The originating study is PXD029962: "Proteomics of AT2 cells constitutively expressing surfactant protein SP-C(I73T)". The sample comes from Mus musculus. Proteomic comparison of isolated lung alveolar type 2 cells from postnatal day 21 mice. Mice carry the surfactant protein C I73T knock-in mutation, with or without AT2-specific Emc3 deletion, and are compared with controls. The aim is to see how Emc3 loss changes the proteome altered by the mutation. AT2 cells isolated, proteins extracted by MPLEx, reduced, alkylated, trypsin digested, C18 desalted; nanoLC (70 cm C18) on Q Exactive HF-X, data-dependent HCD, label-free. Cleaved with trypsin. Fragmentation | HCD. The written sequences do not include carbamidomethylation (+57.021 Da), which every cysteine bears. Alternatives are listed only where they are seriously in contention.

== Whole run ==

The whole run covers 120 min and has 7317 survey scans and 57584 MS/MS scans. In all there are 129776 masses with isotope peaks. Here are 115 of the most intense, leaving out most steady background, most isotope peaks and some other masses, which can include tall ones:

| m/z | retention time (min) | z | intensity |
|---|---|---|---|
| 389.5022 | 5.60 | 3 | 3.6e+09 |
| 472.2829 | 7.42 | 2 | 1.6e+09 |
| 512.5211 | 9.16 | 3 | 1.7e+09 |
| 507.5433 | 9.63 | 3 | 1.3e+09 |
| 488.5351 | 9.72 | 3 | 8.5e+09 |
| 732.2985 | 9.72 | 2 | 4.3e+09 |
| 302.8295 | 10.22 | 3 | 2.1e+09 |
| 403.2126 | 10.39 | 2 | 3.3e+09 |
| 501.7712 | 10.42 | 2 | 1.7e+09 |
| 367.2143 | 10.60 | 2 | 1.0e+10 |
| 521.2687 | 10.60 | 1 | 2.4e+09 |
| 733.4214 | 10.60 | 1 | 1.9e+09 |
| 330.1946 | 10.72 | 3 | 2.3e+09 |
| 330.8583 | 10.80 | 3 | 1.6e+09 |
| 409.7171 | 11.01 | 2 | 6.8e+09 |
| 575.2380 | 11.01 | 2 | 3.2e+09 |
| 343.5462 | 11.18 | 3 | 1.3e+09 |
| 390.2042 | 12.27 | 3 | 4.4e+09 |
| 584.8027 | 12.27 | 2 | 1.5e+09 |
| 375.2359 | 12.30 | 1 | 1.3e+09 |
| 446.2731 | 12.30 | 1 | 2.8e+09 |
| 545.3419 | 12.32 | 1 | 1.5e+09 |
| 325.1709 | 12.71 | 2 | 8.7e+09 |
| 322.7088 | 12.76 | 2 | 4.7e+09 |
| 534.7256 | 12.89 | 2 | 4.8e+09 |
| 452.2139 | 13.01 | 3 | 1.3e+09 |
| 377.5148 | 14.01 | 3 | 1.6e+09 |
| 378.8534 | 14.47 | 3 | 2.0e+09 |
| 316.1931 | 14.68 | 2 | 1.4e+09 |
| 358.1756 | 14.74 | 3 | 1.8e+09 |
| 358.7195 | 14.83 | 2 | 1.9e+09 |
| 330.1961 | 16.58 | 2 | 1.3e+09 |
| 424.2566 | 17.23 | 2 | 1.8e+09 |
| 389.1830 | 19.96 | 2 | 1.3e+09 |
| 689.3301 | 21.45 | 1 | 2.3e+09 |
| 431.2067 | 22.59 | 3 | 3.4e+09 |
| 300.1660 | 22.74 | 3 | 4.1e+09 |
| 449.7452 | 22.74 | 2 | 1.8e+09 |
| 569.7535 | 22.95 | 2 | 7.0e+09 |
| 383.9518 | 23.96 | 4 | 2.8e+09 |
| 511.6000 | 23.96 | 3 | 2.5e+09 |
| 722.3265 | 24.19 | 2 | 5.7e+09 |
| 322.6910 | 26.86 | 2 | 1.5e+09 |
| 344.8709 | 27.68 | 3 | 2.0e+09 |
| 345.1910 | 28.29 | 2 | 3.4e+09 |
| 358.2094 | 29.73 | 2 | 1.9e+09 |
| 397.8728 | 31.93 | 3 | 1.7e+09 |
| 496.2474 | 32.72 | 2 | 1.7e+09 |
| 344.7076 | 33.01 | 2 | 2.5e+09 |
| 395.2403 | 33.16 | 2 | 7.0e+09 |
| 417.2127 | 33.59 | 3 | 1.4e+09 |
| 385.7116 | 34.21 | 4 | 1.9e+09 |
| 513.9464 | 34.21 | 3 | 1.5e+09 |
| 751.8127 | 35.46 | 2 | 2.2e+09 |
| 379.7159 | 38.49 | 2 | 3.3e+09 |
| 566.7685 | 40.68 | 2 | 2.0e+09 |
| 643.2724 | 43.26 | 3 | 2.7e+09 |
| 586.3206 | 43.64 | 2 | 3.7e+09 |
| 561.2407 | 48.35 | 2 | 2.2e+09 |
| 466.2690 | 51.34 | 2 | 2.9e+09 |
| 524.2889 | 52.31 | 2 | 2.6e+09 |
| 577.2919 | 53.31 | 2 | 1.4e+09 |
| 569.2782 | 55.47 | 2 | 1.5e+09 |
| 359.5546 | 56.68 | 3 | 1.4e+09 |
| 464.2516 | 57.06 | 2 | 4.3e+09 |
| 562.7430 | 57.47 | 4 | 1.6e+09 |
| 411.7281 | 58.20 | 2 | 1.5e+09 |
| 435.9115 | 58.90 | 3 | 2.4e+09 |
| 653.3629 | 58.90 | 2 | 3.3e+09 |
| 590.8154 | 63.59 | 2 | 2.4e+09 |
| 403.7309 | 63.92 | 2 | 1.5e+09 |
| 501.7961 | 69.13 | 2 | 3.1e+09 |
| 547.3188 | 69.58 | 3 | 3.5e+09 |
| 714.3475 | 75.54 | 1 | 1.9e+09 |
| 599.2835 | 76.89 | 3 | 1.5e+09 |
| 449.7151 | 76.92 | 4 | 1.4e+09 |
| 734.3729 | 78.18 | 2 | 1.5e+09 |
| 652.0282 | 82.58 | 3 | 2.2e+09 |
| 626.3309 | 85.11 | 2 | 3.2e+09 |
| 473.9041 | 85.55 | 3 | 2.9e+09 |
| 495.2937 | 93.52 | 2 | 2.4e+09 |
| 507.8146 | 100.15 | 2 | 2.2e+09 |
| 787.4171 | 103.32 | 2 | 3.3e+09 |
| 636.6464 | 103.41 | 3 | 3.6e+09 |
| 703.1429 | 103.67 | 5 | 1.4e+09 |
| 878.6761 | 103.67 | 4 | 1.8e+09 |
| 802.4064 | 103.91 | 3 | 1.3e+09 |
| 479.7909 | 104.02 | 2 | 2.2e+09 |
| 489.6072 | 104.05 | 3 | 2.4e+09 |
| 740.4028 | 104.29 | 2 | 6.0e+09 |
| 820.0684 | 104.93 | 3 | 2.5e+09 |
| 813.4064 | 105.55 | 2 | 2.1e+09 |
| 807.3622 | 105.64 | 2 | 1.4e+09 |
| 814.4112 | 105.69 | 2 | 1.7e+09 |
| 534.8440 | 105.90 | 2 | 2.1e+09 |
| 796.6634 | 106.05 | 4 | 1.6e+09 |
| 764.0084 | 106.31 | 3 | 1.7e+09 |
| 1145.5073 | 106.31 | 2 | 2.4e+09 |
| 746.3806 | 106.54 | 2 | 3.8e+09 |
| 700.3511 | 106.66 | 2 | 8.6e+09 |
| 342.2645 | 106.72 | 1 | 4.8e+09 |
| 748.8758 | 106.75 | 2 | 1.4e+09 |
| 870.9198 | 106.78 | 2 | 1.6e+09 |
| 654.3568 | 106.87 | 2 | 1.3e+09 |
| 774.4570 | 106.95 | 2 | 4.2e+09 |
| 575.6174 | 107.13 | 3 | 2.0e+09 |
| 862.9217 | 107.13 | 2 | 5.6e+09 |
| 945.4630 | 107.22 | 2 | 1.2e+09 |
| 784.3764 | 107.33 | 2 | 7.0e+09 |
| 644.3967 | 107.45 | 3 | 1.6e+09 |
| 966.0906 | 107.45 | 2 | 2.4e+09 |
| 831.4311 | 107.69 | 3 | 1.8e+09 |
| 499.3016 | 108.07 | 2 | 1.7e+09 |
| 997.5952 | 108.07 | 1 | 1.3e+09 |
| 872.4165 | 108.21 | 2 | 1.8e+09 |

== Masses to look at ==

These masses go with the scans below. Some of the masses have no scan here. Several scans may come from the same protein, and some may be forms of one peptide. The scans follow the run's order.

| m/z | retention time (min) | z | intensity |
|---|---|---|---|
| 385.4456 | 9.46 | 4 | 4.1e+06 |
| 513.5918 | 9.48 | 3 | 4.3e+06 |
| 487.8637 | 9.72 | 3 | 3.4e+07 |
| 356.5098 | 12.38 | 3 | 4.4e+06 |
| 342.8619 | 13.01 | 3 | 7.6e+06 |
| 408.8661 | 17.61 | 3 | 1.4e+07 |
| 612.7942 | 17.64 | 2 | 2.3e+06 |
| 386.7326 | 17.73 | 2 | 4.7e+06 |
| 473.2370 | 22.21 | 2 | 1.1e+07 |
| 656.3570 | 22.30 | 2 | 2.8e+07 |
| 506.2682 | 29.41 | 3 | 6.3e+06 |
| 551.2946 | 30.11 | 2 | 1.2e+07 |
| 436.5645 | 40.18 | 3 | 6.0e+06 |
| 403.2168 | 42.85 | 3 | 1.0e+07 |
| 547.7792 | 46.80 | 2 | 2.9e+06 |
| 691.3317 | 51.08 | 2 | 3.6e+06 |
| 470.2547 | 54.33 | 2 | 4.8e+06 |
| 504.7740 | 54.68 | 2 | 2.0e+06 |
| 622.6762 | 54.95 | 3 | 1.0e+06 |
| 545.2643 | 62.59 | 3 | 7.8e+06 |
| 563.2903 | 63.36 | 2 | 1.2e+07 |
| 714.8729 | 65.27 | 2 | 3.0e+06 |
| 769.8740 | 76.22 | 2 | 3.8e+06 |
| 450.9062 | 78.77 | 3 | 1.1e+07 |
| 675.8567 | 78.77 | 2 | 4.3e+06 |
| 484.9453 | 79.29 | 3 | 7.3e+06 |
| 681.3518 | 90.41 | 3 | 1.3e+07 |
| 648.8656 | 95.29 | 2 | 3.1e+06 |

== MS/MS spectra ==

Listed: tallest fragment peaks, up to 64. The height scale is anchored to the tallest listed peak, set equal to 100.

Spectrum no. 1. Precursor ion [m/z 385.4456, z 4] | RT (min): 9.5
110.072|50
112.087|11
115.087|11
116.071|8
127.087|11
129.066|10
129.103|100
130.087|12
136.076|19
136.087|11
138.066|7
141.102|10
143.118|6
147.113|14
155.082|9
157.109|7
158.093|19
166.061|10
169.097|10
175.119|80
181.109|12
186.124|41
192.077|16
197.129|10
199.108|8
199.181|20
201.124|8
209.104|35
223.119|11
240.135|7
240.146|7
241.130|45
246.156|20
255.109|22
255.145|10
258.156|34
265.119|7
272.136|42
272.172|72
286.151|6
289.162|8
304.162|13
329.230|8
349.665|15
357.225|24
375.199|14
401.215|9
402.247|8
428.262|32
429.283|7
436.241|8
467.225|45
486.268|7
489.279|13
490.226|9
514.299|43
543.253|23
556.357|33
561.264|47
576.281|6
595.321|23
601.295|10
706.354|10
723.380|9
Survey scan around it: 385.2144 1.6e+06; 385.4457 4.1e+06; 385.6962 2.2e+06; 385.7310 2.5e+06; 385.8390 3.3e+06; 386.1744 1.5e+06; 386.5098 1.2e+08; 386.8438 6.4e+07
Matched peaks: y1 +R 175.119, y2 +E 304.162, y3 +Y 467.225, y4 +K 595.321, y5 +Q 723.380, b2 +TR 258.156, b3 +V 357.225, b4 +E 486.268, b5 +D 601.295, y1-H2O 157.109, y1-NH3 158.093, y2-H2O 286.151, y4-H2O++ 289.162, y5-NH3 706.354, b2-H2O 240.146, b2-NH3 241.130, a3 329.230, immonium R-NH3 112.087, immonium Y 136.076
ID: TRVEDTNQKYER
Estimated confidence: 0.99
Competing matches: none

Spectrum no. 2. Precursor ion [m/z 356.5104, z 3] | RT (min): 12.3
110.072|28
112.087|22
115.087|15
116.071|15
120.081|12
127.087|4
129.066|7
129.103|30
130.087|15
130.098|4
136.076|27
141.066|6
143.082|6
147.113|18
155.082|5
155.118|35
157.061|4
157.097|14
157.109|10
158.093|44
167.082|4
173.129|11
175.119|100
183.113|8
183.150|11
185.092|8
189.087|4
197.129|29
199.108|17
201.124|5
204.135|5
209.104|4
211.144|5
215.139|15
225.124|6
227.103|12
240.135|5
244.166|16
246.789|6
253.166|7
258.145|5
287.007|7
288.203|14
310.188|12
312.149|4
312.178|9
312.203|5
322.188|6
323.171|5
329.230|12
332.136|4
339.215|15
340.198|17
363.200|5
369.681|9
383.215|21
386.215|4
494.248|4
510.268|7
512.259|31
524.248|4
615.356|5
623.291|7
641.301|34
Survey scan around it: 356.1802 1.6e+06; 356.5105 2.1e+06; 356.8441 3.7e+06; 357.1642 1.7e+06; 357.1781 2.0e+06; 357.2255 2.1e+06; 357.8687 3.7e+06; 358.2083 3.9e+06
Matched peaks: y1 +R 175.119, y2 +H 312.178, y3 +A 383.215, y4 +E 512.259, y5 +E 641.301, y6++ +P 369.681, y6+++ 246.789, y1-H2O 157.109, y1-NH3 158.093, y4-H2O 494.248, y5-H2O 623.291, y5-H2O++ 312.149, b2-H2O 225.124, a2 215.139, immonium H 110.072, immonium R-NH3 112.087
ID: ELSPEEAHR
Estimated confidence: 0.99
Competing matches: none

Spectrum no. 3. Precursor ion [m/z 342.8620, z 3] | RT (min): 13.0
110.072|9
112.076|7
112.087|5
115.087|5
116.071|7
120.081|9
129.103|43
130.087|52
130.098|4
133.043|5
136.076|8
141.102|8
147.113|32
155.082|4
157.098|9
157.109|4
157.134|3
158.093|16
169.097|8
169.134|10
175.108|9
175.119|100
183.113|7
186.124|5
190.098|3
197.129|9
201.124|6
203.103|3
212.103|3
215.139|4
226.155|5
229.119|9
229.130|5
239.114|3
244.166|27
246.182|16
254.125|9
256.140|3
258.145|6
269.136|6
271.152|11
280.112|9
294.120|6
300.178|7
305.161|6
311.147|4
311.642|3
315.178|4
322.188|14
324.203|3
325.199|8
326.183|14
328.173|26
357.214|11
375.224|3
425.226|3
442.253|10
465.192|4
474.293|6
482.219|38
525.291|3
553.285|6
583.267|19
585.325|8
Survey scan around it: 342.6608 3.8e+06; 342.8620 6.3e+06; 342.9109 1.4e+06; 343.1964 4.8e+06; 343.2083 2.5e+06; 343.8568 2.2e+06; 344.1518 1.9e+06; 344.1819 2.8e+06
Matched peaks: y1 +K 147.113, y2 +V 246.182, y3 +E 375.224, y4 +V 474.293, b2 +NR 271.152, b3 +G 328.173, b4 +P 425.226, b5 +Q 553.285, y1-H2O 129.103, y1-NH3 130.087, y3-H2O 357.214, y5-NH3 585.325, b2-NH3 254.125, b3-NH3 311.147, a3 300.178, a5 525.291, immonium R-NH3 112.087
ID: NRGPQVEVK
Estimated confidence: 0.99
Competing matches: none

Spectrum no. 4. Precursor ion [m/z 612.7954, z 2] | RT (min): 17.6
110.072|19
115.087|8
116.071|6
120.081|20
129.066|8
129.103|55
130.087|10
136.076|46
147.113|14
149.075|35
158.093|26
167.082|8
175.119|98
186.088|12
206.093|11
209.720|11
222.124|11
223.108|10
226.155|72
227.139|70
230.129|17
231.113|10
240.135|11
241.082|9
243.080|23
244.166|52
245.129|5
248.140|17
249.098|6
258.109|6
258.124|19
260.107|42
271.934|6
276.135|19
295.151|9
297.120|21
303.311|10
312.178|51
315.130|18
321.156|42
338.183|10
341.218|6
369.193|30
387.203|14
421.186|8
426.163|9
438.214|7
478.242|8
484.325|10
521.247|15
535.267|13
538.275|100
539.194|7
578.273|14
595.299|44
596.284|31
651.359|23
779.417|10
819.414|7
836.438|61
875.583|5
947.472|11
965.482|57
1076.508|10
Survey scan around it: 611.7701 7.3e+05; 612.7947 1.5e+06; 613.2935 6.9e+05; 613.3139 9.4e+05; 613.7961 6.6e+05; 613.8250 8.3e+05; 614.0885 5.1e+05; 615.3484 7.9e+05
Matched peaks: y1 +R 175.119, y2 +H 312.178, y4 +PE 538.275, y5 +L 651.359, y6 +Q 779.417, y7 +G 836.438, y8 +E 965.482, b2 +MQ 260.107, y1-NH3 158.093, y2-NH3 295.151, y4-NH3 521.247, y7-NH3 819.414, y8-H2O 947.472, y9-NH3 1076.508, b2-NH3 243.080, int. QEG-H2O 297.120, int. QEG 315.130, immonium H 110.072
ID: MQEGQLPEHR
Estimated confidence: 0.99
Competing matches: none

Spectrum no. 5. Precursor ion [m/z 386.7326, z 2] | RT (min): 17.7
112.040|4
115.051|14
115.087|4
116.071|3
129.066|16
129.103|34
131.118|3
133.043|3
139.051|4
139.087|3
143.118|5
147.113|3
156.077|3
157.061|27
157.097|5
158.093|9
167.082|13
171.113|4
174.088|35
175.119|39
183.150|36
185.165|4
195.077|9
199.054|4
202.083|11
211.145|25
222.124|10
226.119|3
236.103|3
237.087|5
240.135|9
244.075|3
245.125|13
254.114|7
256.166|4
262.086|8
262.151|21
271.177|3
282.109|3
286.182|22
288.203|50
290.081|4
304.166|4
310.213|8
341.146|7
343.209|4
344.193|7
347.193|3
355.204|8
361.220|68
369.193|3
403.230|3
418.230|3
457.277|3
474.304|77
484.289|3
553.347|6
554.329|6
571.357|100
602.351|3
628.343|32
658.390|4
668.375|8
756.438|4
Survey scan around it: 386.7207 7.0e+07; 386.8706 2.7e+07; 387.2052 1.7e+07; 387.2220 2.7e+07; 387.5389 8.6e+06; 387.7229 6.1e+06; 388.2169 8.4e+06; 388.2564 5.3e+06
Matched peaks: y1 +K 147.113, y3 +AE 347.193, y4 +A 418.230, y6 +AL 602.351, b2 +VA 171.113, y1-H2O 129.103, a2 143.118
ID: VAALAAEK
Estimated confidence: 0.90
Competing matches: none
Probably mixed in: NSPLVSR (2+, m/z 386.72): y1 175.119, b2 202.083, y2 262.151, y3 361.220, y4 474.304, y5 571.357, y6 658.390

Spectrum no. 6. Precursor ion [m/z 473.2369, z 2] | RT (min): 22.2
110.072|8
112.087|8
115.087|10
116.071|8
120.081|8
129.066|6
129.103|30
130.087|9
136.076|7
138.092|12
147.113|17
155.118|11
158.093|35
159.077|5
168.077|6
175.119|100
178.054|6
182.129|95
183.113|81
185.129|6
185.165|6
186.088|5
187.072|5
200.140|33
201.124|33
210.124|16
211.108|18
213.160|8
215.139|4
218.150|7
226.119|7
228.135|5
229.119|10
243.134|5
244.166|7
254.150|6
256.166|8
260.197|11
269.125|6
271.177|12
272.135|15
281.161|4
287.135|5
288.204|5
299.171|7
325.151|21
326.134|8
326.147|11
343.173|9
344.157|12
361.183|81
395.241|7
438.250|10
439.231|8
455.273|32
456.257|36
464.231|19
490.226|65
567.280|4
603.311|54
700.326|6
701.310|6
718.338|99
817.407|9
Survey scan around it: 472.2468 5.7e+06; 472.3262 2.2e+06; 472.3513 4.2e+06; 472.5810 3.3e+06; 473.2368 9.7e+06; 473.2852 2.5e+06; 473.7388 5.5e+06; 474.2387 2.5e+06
Matched peaks: y1 +R 175.119, y3 +GE 361.183, y4 +E 490.226, y5 +L 603.311, y6 +D 718.338, y7 +V 817.407, b2 +QV 228.135, y1-NH3 158.093, y2-NH3 287.135, y3-H2O 343.173, y3-NH3 344.157, y6-H2O 700.326, y6-NH3 701.310, b2-H2O 210.124, b2-NH3 211.108, b3-H2O 325.151, b3-NH3 326.134, b5-H2O 567.280, a2 200.140, prec-H2O++ 464.231, int. EG-CO 159.077, int. EG 187.072, int. DL-CO 201.124, int. LE-CO 215.139, int. DL 229.119, int. LE 243.134, immonium R-NH3 112.087
ID: QVDLEGER
Estimated confidence: 0.99
Competing matches: none

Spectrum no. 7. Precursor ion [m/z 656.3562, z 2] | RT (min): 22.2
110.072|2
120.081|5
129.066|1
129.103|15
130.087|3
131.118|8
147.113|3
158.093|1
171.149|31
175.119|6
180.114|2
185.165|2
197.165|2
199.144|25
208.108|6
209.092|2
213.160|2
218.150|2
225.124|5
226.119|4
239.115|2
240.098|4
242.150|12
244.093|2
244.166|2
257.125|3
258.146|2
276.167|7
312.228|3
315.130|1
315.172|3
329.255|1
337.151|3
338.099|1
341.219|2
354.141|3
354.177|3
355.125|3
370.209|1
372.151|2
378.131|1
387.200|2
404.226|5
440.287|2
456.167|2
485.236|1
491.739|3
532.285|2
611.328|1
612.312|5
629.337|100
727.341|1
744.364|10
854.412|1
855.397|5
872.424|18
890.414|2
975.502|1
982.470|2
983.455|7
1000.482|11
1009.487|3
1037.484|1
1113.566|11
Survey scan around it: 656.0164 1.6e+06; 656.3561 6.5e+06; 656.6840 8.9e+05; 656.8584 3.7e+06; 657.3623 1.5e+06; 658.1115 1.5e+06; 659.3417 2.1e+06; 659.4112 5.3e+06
Matched peaks: y1 +R 175.119, y2 +T 276.167, y3 +Q 404.226, y4 +Q 532.285, y5 +P 629.337, y5++ 315.172, y6 +D 744.364, y7 +Q 872.424, y8 +Q 1000.482, y9 +L 1113.566, b2 +VV 199.144, b3 +L 312.228, b4 +Q 440.287, y1-NH3 158.093, y3-NH3 387.200, y5-H2O 611.328, y5-NH3 612.312, y6-NH3 727.341, y7-H2O 854.412, y7-NH3 855.397, y8-H2O 982.470, y8-NH3 983.455, y8-H2O++ 491.739, a2 171.149, int. VL-CO 185.165, int. VL 213.160, int. PQ 226.119, int. LQ 242.150, int. QD 244.093, int. QQ 257.125, int. VLQ 341.219, int. PQQ 354.177, int. LQQ 370.209, int. QQD 372.151, int. LQQD 485.236
ID: VVLQQDPQQTR
Estimated confidence: 0.99
Competing matches: none

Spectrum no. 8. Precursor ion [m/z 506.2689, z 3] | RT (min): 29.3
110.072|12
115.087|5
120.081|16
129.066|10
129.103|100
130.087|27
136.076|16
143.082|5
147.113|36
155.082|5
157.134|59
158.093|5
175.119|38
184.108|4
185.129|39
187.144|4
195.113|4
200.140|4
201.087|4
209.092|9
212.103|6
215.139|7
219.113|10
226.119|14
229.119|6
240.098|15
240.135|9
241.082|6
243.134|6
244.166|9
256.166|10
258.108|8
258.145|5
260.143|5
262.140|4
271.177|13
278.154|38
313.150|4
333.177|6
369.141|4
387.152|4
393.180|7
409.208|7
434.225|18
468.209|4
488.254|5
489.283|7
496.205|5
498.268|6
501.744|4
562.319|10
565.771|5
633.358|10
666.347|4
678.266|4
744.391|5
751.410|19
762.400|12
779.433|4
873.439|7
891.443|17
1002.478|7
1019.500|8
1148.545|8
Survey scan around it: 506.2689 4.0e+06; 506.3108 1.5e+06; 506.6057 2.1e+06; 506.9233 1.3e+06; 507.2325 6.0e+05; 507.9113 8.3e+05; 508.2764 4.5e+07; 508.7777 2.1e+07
Matched peaks: y1 +K 147.113, y3 +GE 333.177, y4 +T 434.225, y5 +K 562.319, y6 +A 633.358, y7 +E 762.400, y8 +E 891.443, y9 +Q 1019.500, y10 +E 1148.545, b2 +LA 185.129, b3 +A 256.166, y1-H2O 129.103, y1-NH3 130.087, y2-H2O 258.145, y7-H2O 744.391, y8-H2O 873.439, y9-NH3 1002.478, y9-NH3++ 501.744, y10-H2O++ 565.771, a2 157.134, int. EQE-H2O 369.141, int. EQE 387.152
ID: LAALEQEEAKTGEK
Estimated confidence: 0.99
Competing matches: none

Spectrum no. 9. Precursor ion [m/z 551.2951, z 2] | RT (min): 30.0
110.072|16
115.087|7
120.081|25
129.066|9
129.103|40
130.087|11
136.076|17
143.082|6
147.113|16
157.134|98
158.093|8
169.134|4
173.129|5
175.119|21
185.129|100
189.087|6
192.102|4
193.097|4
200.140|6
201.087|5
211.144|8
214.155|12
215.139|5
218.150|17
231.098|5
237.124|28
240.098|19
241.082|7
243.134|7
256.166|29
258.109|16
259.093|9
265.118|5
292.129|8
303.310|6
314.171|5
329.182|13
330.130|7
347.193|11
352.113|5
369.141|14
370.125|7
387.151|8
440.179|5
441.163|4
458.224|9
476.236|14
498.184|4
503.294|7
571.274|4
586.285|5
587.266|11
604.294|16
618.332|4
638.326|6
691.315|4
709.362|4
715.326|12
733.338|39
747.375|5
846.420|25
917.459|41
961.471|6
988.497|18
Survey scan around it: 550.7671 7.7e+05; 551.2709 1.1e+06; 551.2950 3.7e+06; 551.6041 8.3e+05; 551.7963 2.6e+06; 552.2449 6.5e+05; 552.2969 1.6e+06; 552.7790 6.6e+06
Relative to scan 8, this peptide measures about 415.21 Da lighter. Shared peaks include scan 8's b2, b3 and y1. Shifted by that mass: scan 8's y6 to 218.150 (y2 here), y7 to 347.193 (y3 here), y8 to 476.236 (y4 here), y9 to 604.294 (y5 here), y10 to 733.338 (y6 here).
Matched peaks: y1 +K 147.113, y2 +A 218.150, y3 +E 347.193, y4 +E 476.236, y5 +Q 604.294, y6 +E 733.338, y7 +L 846.420, y8 +A 917.459, y9 +A 988.497, b2 +LA 185.129, b3 +A 256.166, y1-H2O 129.103, y1-NH3 130.087, y2-H2O 200.140, y3-H2O 329.182, y4-H2O 458.224, y5-H2O 586.285, y5-NH3 587.266, y6-H2O 715.326, a2 157.134, int. AA-CO 115.087, int. AA 143.082, int. EA 201.087, int. LE-CO 215.139, int. EE-CO 231.098, int. EQ-H2O 240.098, int. EE-H2O 241.082, int. LE 243.134, int. EQ 258.109, int. EE 259.093, int. ALE 314.171, int. EEA 330.130, int. EQE-H2O 369.141, int. EQE 387.151
ID: LAALEQEEAK
Estimated confidence: 0.99
Competing matches: none

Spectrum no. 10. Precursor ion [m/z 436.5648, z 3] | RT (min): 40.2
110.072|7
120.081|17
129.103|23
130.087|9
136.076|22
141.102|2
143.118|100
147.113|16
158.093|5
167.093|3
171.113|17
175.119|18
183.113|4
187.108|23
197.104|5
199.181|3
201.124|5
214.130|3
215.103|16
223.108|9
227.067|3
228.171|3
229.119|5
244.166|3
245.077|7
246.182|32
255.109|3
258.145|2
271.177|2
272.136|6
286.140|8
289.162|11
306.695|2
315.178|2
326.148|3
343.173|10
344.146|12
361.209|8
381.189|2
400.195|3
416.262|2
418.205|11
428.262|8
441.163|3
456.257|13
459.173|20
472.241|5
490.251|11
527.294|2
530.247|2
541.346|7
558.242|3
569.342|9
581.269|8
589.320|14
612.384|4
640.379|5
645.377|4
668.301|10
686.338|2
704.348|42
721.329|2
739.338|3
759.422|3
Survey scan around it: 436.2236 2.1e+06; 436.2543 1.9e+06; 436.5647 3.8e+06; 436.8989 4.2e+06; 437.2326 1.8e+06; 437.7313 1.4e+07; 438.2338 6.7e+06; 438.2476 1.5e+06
Matched peaks: y1 +R 175.119, y2 +N 289.162, y3 +E 418.205, y4 +Y 581.269, y5 +S 668.301, y6 +A 739.338, b2 +GR 214.130, b3 +E 343.173, b4 +L 456.257, b5 +L 569.342, b6 +A 640.379, y1-NH3 158.093, y2-NH3 272.136, y3-H2O 400.195, y6-H2O 721.329, b2-NH3 197.104, b3-NH3 326.148, a3 315.178, a4 428.262, a5 541.346, a6 612.384, immonium Y 136.076
ID: GRELLASYENR
Estimated confidence: 0.99
Competing matches: none

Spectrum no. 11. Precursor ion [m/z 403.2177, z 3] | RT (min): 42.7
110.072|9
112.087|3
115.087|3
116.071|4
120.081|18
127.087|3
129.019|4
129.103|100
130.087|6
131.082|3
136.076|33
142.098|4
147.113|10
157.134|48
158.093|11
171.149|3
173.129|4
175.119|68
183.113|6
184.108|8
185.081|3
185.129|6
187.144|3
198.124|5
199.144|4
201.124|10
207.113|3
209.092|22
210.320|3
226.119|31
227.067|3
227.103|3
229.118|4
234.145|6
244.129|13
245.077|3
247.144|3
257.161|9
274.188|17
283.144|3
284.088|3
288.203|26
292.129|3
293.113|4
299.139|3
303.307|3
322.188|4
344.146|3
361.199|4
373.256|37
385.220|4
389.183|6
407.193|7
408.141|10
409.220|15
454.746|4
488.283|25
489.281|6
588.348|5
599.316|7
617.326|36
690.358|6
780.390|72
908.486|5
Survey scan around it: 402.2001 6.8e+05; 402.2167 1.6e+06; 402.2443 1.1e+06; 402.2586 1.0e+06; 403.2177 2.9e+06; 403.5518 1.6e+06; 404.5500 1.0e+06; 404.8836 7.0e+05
Matched peaks: y1 +R 175.119, y2 +V 274.188, y3 +V 373.256, y4 +D 488.283, y5 +E 617.326, y6 +Y 780.390, y7 +K 908.486, y7++ 454.746, b2 +AL 185.129, y1-NH3 158.093, y2-NH3 257.161, y5-H2O 599.316, a2 157.134, int. VV-CO 171.149, int. VV 199.144, int. LD-CO 201.124, int. ED-H2O 227.067, int. LD 229.118, int. DK 244.129, int. ED 245.077, int. YE 293.113, int. EDV 344.146, int. DKY 407.193, int. YED 408.141, immonium R-NH3 112.087, immonium Y 136.076
ID: ALDKYEDVVR
Estimated confidence: 0.99
Competing matches: none

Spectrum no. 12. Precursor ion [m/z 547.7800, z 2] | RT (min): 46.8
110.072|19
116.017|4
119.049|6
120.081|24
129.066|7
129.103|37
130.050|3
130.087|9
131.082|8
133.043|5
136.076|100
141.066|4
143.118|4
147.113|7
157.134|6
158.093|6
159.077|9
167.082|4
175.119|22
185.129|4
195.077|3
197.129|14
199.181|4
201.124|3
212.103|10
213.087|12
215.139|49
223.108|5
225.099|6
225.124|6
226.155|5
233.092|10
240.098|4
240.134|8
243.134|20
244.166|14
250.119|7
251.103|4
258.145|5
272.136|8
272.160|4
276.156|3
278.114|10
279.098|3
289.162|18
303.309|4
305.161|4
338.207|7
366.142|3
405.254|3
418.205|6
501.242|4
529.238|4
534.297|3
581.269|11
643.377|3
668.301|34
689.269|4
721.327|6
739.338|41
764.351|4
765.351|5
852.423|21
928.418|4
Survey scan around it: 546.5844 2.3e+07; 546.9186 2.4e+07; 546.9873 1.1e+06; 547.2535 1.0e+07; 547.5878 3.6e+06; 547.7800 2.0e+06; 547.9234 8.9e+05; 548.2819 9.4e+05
Compared with scan 10, the neutral mass is about 213.13 Da lighter. Shared peaks include that scan's y1, y2, y3, y4, y5 and y6. Shifted by that mass: that scan's b4 to 243.134 (b2 here).
Matched peaks: y1 +R 175.119, y2 +N 289.162, y3 +E 418.205, y4 +Y 581.269, y5 +S 668.301, y6 +A 739.338, y7 +L 852.423, b2 +EL 243.134, y1-NH3 158.093, y2-NH3 272.136, y6-H2O 721.327, b2-H2O 225.124, b3-H2O 338.207, a2 215.139, int. AS-CO 131.082, int. AS-H2O 141.066, int. LA-CO 157.134, int. AS 159.077, int. LA 185.129, int. SY-CO 223.108, int. SY-H2O 233.092, int. SY 251.103, int. LAS 272.160, immonium Y 136.076
ID: ELLASYENR
Estimated confidence: 0.99
Competing matches: none

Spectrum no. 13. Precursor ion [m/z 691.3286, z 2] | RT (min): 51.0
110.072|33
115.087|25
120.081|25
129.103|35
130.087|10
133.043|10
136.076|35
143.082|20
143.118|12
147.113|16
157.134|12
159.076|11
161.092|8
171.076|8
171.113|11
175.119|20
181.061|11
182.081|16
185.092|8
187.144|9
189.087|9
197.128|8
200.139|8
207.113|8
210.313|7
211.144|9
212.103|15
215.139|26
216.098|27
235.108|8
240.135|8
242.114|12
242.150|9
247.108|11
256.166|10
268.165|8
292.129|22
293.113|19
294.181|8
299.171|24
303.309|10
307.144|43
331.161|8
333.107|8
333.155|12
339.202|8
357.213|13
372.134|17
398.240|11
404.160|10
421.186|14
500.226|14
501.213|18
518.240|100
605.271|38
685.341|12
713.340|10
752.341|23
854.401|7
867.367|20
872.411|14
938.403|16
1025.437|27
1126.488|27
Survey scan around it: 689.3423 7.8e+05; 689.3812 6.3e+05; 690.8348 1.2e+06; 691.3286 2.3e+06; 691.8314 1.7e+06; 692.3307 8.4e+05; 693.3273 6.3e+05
Matched peaks: y1 +K 147.113, y2 +C 307.144, y3 +N 421.186, y4 +P 518.240, y5 +S 605.271, y6 +F 752.341, y7 +D 867.367, y8 +A 938.403, y9 +S 1025.437, y10 +T 1126.488, b2 +AA 143.082, b3 +I 256.166, b4 +T 357.213, y1-H2O 129.103, y1-NH3 130.087, y3-NH3 404.160, y4-H2O 500.226, y4-NH3 501.213, b4-H2O 339.202, a2 115.087, int. SA 159.076, int. TS-CO 161.092, int. TS-H2O 171.076, int. SP 185.092, int. IT-CO 187.144, int. TS 189.087, int. IT-H2O 197.128, int. FS-CO 207.113, int. PN 212.103, int. IT 215.139, int. FS 235.108, int. PNC 372.134, immonium F 120.081, immonium C(cam) 133.043
ID: AAITSADFSPNCK
Estimated confidence: 0.99
Competing matches: none

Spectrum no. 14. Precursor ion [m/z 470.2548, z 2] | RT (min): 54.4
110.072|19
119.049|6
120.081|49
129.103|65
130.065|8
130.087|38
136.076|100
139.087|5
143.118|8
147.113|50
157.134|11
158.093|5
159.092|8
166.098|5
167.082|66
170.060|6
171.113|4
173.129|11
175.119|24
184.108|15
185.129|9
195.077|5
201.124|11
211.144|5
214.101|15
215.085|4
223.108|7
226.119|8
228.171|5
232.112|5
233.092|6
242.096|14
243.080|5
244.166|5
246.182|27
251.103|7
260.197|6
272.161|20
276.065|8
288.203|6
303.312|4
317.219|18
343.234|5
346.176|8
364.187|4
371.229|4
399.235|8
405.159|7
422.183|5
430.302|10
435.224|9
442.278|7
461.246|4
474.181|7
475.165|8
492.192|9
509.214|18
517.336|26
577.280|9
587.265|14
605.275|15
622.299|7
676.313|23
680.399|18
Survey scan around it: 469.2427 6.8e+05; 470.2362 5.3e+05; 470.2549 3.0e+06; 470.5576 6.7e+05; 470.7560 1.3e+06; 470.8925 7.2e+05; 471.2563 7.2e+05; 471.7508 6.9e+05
Matched peaks: y1 +K 147.113, y2 +V 246.182, y3 +A 317.219, y4 +L 430.302, y5 +S 517.336, y6 +Y 680.399, y1-H2O 129.103, y1-NH3 130.087, y2-H2O 228.171, b2-H2O 242.096, b2-NH3 243.080, b3-H2O 405.159, b4-H2O 492.192, b5-H2O 605.275, b6-H2O 676.313, a2 232.112, prec-H2O++ 461.246, int. SLA 272.161, int. YSL-H2O 346.176, int. YSL 364.187, int. SLAV 371.229, int. YSLA 435.224, immonium Y 136.076
ID: QMYSLAVK
Estimated confidence: 0.99
Competing matches: none

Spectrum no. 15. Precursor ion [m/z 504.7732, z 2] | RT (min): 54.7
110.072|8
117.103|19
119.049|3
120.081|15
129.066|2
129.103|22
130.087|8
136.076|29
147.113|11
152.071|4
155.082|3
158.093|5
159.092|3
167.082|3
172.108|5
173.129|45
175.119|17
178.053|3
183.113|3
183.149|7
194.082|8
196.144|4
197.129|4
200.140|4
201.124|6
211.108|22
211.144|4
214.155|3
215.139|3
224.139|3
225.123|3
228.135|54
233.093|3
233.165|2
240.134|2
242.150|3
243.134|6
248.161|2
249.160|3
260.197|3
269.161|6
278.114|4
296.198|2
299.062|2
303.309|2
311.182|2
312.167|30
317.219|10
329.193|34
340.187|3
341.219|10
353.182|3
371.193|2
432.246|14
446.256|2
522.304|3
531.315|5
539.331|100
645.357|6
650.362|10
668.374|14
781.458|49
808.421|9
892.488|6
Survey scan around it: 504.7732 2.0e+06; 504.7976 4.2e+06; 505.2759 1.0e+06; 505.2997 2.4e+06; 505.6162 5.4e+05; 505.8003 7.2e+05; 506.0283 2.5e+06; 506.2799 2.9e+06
Matched peaks: y1 +K 147.113, y2 +L 260.197, y3 +G 317.219, y4 +N(+0.98) 432.246, y5 +V 531.315, y6 +N 645.357, y7 +Y 808.421, b2 +SL 201.124, y1-H2O 129.103, y1-NH3 130.087, b2-H2O 183.113, a2 173.129, immonium Y 136.076
ID: SLYNVN(+0.98)GLK
Estimated confidence: 0.98
Competing matches: none

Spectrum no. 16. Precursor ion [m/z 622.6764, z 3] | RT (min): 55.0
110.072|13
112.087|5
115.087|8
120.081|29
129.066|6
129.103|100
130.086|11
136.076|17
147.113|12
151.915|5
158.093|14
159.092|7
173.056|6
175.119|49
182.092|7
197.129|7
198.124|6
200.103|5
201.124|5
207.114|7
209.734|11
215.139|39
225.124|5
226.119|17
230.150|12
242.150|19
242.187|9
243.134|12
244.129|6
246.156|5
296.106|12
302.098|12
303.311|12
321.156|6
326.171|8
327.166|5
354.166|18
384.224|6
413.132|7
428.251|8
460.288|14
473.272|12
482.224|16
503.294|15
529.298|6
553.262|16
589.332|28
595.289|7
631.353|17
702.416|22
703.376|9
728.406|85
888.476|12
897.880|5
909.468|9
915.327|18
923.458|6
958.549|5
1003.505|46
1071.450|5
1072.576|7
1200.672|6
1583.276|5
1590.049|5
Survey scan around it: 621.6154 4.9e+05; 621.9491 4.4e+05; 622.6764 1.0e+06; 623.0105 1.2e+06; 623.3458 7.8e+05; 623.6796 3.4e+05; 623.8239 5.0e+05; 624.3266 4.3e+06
Matched peaks: y1 +R 175.119, y4 +VQT 503.294, y5 +Q 631.353, y6 +P 728.406, y9 +DTK 1072.576, y10 +K 1200.672, b3 +(-17.03)-QEI 354.166, b4 +Q 482.224, b5 +A 553.262, b8 +LKD 909.468, y1-NH3 158.093, a3 326.171, int. ALKD 428.251, int. KDTK 473.272, immonium R-NH3 112.087
ID: (-17.03)-QEIQALKDTKPQVQTR
Estimated confidence: 0.95
Competing matches: none

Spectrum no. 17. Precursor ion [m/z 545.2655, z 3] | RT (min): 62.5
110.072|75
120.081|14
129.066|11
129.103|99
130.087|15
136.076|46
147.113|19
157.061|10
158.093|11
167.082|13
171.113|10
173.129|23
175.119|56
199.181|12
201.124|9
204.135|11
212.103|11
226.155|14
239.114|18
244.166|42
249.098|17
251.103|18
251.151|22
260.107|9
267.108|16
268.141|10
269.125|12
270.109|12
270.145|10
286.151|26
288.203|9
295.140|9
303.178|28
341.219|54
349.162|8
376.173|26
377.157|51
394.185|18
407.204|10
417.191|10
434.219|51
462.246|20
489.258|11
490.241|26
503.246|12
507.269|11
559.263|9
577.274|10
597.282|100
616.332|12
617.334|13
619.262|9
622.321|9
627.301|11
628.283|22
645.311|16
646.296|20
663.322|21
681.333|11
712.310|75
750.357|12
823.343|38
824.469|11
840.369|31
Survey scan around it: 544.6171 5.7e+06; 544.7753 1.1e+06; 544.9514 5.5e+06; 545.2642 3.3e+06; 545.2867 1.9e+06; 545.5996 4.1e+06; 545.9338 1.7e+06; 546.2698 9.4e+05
Matched peaks: y1 +R 175.119, y2 +Q 303.178, y3 +M 434.219, y4 +Y 597.282, y5 +D 712.310, y6 +Q 840.369, b3 +QQH 394.185, b4 +L 507.269, b6 +SS 681.333, y1-NH3 158.093, y2-NH3 286.151, y3-NH3 417.191, y6-NH3 823.343, b2-H2O 239.114, b3-H2O 376.173, b3-NH3 377.157, b4-H2O 489.258, b4-NH3 490.241, b5-NH3 577.274, b6-H2O 663.322, int. LS-CO 173.129, int. LS 201.124, int. HL 251.151, int. MQ 260.107, immonium H 110.072, immonium Y 136.076
ID: QQHLSSLQDYMQR
Estimated confidence: 0.99
Competing matches: none

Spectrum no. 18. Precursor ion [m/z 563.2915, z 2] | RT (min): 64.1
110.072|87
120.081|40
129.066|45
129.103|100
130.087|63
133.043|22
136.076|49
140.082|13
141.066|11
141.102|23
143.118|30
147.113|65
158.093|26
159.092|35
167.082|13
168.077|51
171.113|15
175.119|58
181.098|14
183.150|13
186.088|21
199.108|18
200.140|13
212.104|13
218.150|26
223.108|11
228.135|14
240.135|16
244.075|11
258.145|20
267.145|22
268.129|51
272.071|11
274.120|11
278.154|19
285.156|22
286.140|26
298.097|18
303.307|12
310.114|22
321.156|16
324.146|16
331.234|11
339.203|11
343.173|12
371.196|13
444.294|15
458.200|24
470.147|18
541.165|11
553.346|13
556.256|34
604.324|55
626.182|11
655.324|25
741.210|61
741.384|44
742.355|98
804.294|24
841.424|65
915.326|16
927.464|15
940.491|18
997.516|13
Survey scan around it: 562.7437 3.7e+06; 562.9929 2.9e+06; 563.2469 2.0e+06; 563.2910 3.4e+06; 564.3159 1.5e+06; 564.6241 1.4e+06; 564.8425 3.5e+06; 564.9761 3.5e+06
Matched peaks: y1 +R 175.119, y4 +MSY 556.256, y5 +V 655.324, y6 +S 742.355, y7 +V 841.424, y8 +V 940.491, y9 +G 997.516, b2 +QG 186.088, b3 +V 285.156, y2-NH3 321.156, b2-H2O 168.077, b3-H2O 267.145, b3-NH3 268.129, a2 158.093, immonium Y 136.076
ID: QGVVSVMSYR
Estimated confidence: 0.99
Competing matches: none

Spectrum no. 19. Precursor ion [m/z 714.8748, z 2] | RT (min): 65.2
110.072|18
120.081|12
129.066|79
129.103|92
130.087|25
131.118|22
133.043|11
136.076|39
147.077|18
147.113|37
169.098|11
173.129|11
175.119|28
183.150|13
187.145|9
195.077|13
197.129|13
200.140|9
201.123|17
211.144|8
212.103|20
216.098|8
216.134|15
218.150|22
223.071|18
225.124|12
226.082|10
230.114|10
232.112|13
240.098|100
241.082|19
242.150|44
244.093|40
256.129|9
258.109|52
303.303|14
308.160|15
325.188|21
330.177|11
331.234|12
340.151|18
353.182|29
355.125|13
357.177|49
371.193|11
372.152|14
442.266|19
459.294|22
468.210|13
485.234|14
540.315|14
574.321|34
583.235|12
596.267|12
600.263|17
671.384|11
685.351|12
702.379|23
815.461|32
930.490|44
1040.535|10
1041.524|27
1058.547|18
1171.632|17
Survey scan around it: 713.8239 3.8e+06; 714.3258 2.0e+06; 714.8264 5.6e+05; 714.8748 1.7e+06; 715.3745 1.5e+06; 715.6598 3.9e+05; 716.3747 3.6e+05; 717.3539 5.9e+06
Matched peaks: y1 +K 147.113, y2 +A 218.150, y3 +I 331.234, y4 +Q 459.294, y5 +D 574.321, y6 +Q 702.379, y7 +L 815.461, y8 +D 930.490, y9 +Q 1058.547, y10 +L 1171.632, b2 +EQ 258.109, b3 +L 371.193, y1-H2O 129.103, y1-NH3 130.087, y2-H2O 200.140, y2-NH3 201.123, y4-NH3 442.266, y6-NH3 685.351, y9-H2O 1040.535, y9-NH3 1041.524, b2-H2O 240.098, b2-NH3 241.082, b3-H2O 353.182, b5-H2O 596.267, a2 230.114, int. QD-CO 216.098, int. QL 242.150, int. QD 244.093, int. LQD 357.177, int. QDQ 372.152, int. QLQD 485.234
ID: EQLQDLQDQIAK
Estimated confidence: 0.99
Competing matches: none

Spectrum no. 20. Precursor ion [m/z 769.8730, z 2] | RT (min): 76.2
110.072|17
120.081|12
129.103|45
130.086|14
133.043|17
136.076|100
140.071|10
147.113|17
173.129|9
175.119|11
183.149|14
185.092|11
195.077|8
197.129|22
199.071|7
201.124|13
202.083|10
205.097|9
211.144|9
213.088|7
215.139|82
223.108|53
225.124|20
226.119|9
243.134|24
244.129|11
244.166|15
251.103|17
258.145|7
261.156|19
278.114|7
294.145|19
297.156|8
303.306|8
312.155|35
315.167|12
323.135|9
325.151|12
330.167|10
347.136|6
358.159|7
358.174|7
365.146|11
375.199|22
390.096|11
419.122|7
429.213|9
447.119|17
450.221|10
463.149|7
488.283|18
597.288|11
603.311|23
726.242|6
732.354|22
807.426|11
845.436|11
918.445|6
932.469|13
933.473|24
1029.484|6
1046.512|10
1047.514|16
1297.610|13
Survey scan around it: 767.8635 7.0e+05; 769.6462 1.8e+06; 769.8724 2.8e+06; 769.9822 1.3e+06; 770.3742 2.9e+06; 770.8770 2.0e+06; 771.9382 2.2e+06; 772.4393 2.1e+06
Matched peaks: y1 +K 147.113, y2 +N 261.156, y3 +N 375.199, y4 +L 488.283, y5 +D 603.311, y6 +E 732.354, y7 +L 845.436, y8 +S 932.469, y9 +N 1046.512, b2 +EL 243.134, b3 +S 330.167, y1-H2O 129.103, y1-NH3 130.086, y2-NH3 244.129, y3-NH3 358.174, y9-NH3 1029.484, b2-H2O 225.124, b3-H2O 312.155, a2 215.139, int. LS-CO 173.129, int. LS 201.124, int. NS 202.083, int. SY-CO 223.108, int. SY 251.103, int. YN 278.114, int. NSL-H2O 297.156, int. NSL 315.167, int. SYN-H2O 347.136, int. LED 358.159, int. SYN 365.146, immonium Y 136.076
ID: ELSYNSLEDLNNK
Estimated confidence: 0.99
Competing matches: none

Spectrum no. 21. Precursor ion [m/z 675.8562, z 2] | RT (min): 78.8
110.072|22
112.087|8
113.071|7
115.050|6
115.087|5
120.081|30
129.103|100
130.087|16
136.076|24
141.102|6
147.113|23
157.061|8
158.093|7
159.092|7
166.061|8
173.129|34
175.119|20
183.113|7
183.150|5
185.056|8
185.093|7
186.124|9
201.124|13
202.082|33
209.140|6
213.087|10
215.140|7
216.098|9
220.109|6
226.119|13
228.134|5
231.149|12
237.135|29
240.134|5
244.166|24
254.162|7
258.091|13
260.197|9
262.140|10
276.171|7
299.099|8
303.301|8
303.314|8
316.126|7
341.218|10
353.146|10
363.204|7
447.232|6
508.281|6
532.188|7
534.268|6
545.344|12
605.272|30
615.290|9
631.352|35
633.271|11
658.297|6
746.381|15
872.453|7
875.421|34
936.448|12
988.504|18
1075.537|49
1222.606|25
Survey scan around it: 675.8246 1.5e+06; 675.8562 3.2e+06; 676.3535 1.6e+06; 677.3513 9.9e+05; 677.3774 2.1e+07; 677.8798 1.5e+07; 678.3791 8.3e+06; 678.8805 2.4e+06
Matched peaks: y1 +R 175.119, y4 +QSG 447.232, y6 +AL 631.352, y7 +D 746.381, y8 +E 875.421, y9 +I 988.504, y10 +S 1075.537, y11 +F 1222.606, b2 +KF 276.171, b3 +S 363.204, y1-NH3 158.093, immonium R-NH3 112.087, immonium F 120.081
ID: KFSIEDALQSGR
Estimated confidence: 0.99
Competing matches: none

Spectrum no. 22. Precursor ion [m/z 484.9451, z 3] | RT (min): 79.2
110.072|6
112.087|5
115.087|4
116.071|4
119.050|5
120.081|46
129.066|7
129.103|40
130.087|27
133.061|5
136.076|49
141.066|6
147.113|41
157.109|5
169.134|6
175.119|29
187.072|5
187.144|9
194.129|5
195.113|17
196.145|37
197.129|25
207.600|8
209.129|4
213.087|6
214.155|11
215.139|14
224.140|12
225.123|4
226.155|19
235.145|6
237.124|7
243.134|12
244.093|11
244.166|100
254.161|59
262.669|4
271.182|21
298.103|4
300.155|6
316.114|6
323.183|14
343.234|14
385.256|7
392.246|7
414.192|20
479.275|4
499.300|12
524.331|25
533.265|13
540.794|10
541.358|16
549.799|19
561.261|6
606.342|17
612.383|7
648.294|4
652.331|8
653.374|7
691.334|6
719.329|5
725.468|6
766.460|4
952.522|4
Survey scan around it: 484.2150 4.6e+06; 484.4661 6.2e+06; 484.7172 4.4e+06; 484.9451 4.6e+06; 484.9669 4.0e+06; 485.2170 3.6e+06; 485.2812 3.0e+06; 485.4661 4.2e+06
Matched peaks: y1 +R 175.119, y4 +PLR 541.358, y4++ 271.182, y6++ +LE 392.246, y9++ +EGE 549.799, y10++ +L 606.342, y1-H2O 157.109, y4-NH3 524.331, y4-NH3++ 262.669, y5-NH3 653.374, y6-NH3 766.460, y8-NH3 952.522, y9-H2O++ 540.794, b2-H2O 224.140, b2-NH3 225.123, b6-H2O 652.331, a2 214.155, int. EGE-H2O 298.103, int. LEG 300.155, int. EGE 316.114, immonium R-NH3 112.087
ID: QLLEGELEPLRR
Estimated confidence: 0.90
Competing matches: none

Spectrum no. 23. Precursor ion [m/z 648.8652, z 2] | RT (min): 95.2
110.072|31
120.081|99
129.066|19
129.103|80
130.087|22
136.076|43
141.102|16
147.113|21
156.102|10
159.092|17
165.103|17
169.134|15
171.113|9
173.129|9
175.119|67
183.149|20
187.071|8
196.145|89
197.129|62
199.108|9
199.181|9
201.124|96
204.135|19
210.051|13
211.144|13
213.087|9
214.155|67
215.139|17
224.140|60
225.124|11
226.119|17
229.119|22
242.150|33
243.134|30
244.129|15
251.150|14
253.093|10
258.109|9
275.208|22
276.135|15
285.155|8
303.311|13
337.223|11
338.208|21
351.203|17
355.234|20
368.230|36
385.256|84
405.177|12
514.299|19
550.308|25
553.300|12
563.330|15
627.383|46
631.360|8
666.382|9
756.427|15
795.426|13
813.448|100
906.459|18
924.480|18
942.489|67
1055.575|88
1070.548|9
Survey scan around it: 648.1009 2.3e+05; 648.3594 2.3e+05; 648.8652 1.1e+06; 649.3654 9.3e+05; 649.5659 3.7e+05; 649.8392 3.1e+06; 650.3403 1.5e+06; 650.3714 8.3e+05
Matched peaks: y1 +R 175.119, y3 +PL 385.256, y4 +E 514.299, y5 +L 627.383, y6 +E 756.427, y7 +G 813.448, y8 +E 942.489, y9 +L 1055.575, b2 +QL 242.150, b3 +L 355.234, y3-NH3 368.230, y8-H2O 924.480, b2-H2O 224.140, b2-NH3 225.124, b3-H2O 337.223, b3-NH3 338.208, a2 214.155, int. PL-CO 183.149, int. EG 187.071, int. PL 211.144, int. LE-CO 215.139, int. LE 243.134
ID: QLLEGELEPLR
Estimated confidence: 0.99
Competing matches: none

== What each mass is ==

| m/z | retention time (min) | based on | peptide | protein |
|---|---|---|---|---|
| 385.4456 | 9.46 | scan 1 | TRVEDTNQKYER | Ppl |
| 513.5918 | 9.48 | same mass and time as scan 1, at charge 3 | TRVEDTNQKYER | Ppl |
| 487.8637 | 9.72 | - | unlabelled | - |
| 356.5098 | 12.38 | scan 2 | ELSPEEAHR | Ppl |
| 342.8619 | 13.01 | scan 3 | NRGPQVEVK | Ppl |
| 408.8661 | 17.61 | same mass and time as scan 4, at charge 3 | MQEGQLPEHR | Ppl |
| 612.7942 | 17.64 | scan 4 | MQEGQLPEHR | Ppl |
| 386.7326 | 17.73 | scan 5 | VAALAAEK | Ppl |
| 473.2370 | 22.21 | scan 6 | QVDLEGER | Ppl |
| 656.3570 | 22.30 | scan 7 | VVLQQDPQQTR | Ppl |
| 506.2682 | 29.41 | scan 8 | LAALEQEEAKTGEK | Ppl |
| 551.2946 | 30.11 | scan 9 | LAALEQEEAK | Ppl |
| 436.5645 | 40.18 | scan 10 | GRELLASYENR | Ppl |
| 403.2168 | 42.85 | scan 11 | ALDKYEDVVR | Ppl |
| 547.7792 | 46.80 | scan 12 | ELLASYENR | Ppl |
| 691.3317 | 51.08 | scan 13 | AAITSADFSPNCK | Poc1b |
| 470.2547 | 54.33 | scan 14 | QMYSLAVK | Ppl |
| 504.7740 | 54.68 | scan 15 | SLYNVN(+0.98)GLK | Asph |
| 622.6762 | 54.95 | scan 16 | (-17.03)-QEIQALKDTKPQVQTR | Ppl |
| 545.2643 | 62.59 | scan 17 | QQHLSSLQDYMQR | Ppl |
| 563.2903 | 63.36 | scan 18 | QGVVSVMSYR | C5 |
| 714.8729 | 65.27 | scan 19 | EQLQDLQDQIAK | Golga5 |
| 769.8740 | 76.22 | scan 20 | ELSYNSLEDLNNK | C5 |
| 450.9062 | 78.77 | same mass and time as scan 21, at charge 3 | KFSIEDALQSGR | Ppl |
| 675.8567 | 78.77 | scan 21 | KFSIEDALQSGR | Ppl |
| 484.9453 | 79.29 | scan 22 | QLLEGELEPLRR | Ppl |
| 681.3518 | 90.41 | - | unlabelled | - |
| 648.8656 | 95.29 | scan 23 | QLLEGELEPLR | Ppl |

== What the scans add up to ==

- Scans 1, 2, 3, 4, 5, 6, 7, 8, 9, 10, 11, 12, 14, 16, 17, 21, 22 and 23: 18 peptides of Periplakin (Ppl, Q9R269). These scans cover residues 59-68, 123-130, 207-219, 368-377, 586-597, 622-632, 1036-1043, 1219-1227, 1272-1287, 1320-1327, 1426-1439, 1446-1456, 1473-1484, 1667-1675 and 1717-1728 of its 1755 residues.
- Scans 18 and 20: 2 peptides of Complement C5 (C5, P06684). These scans cover residues 309-321 and 1055-1064 of its 1680 residues.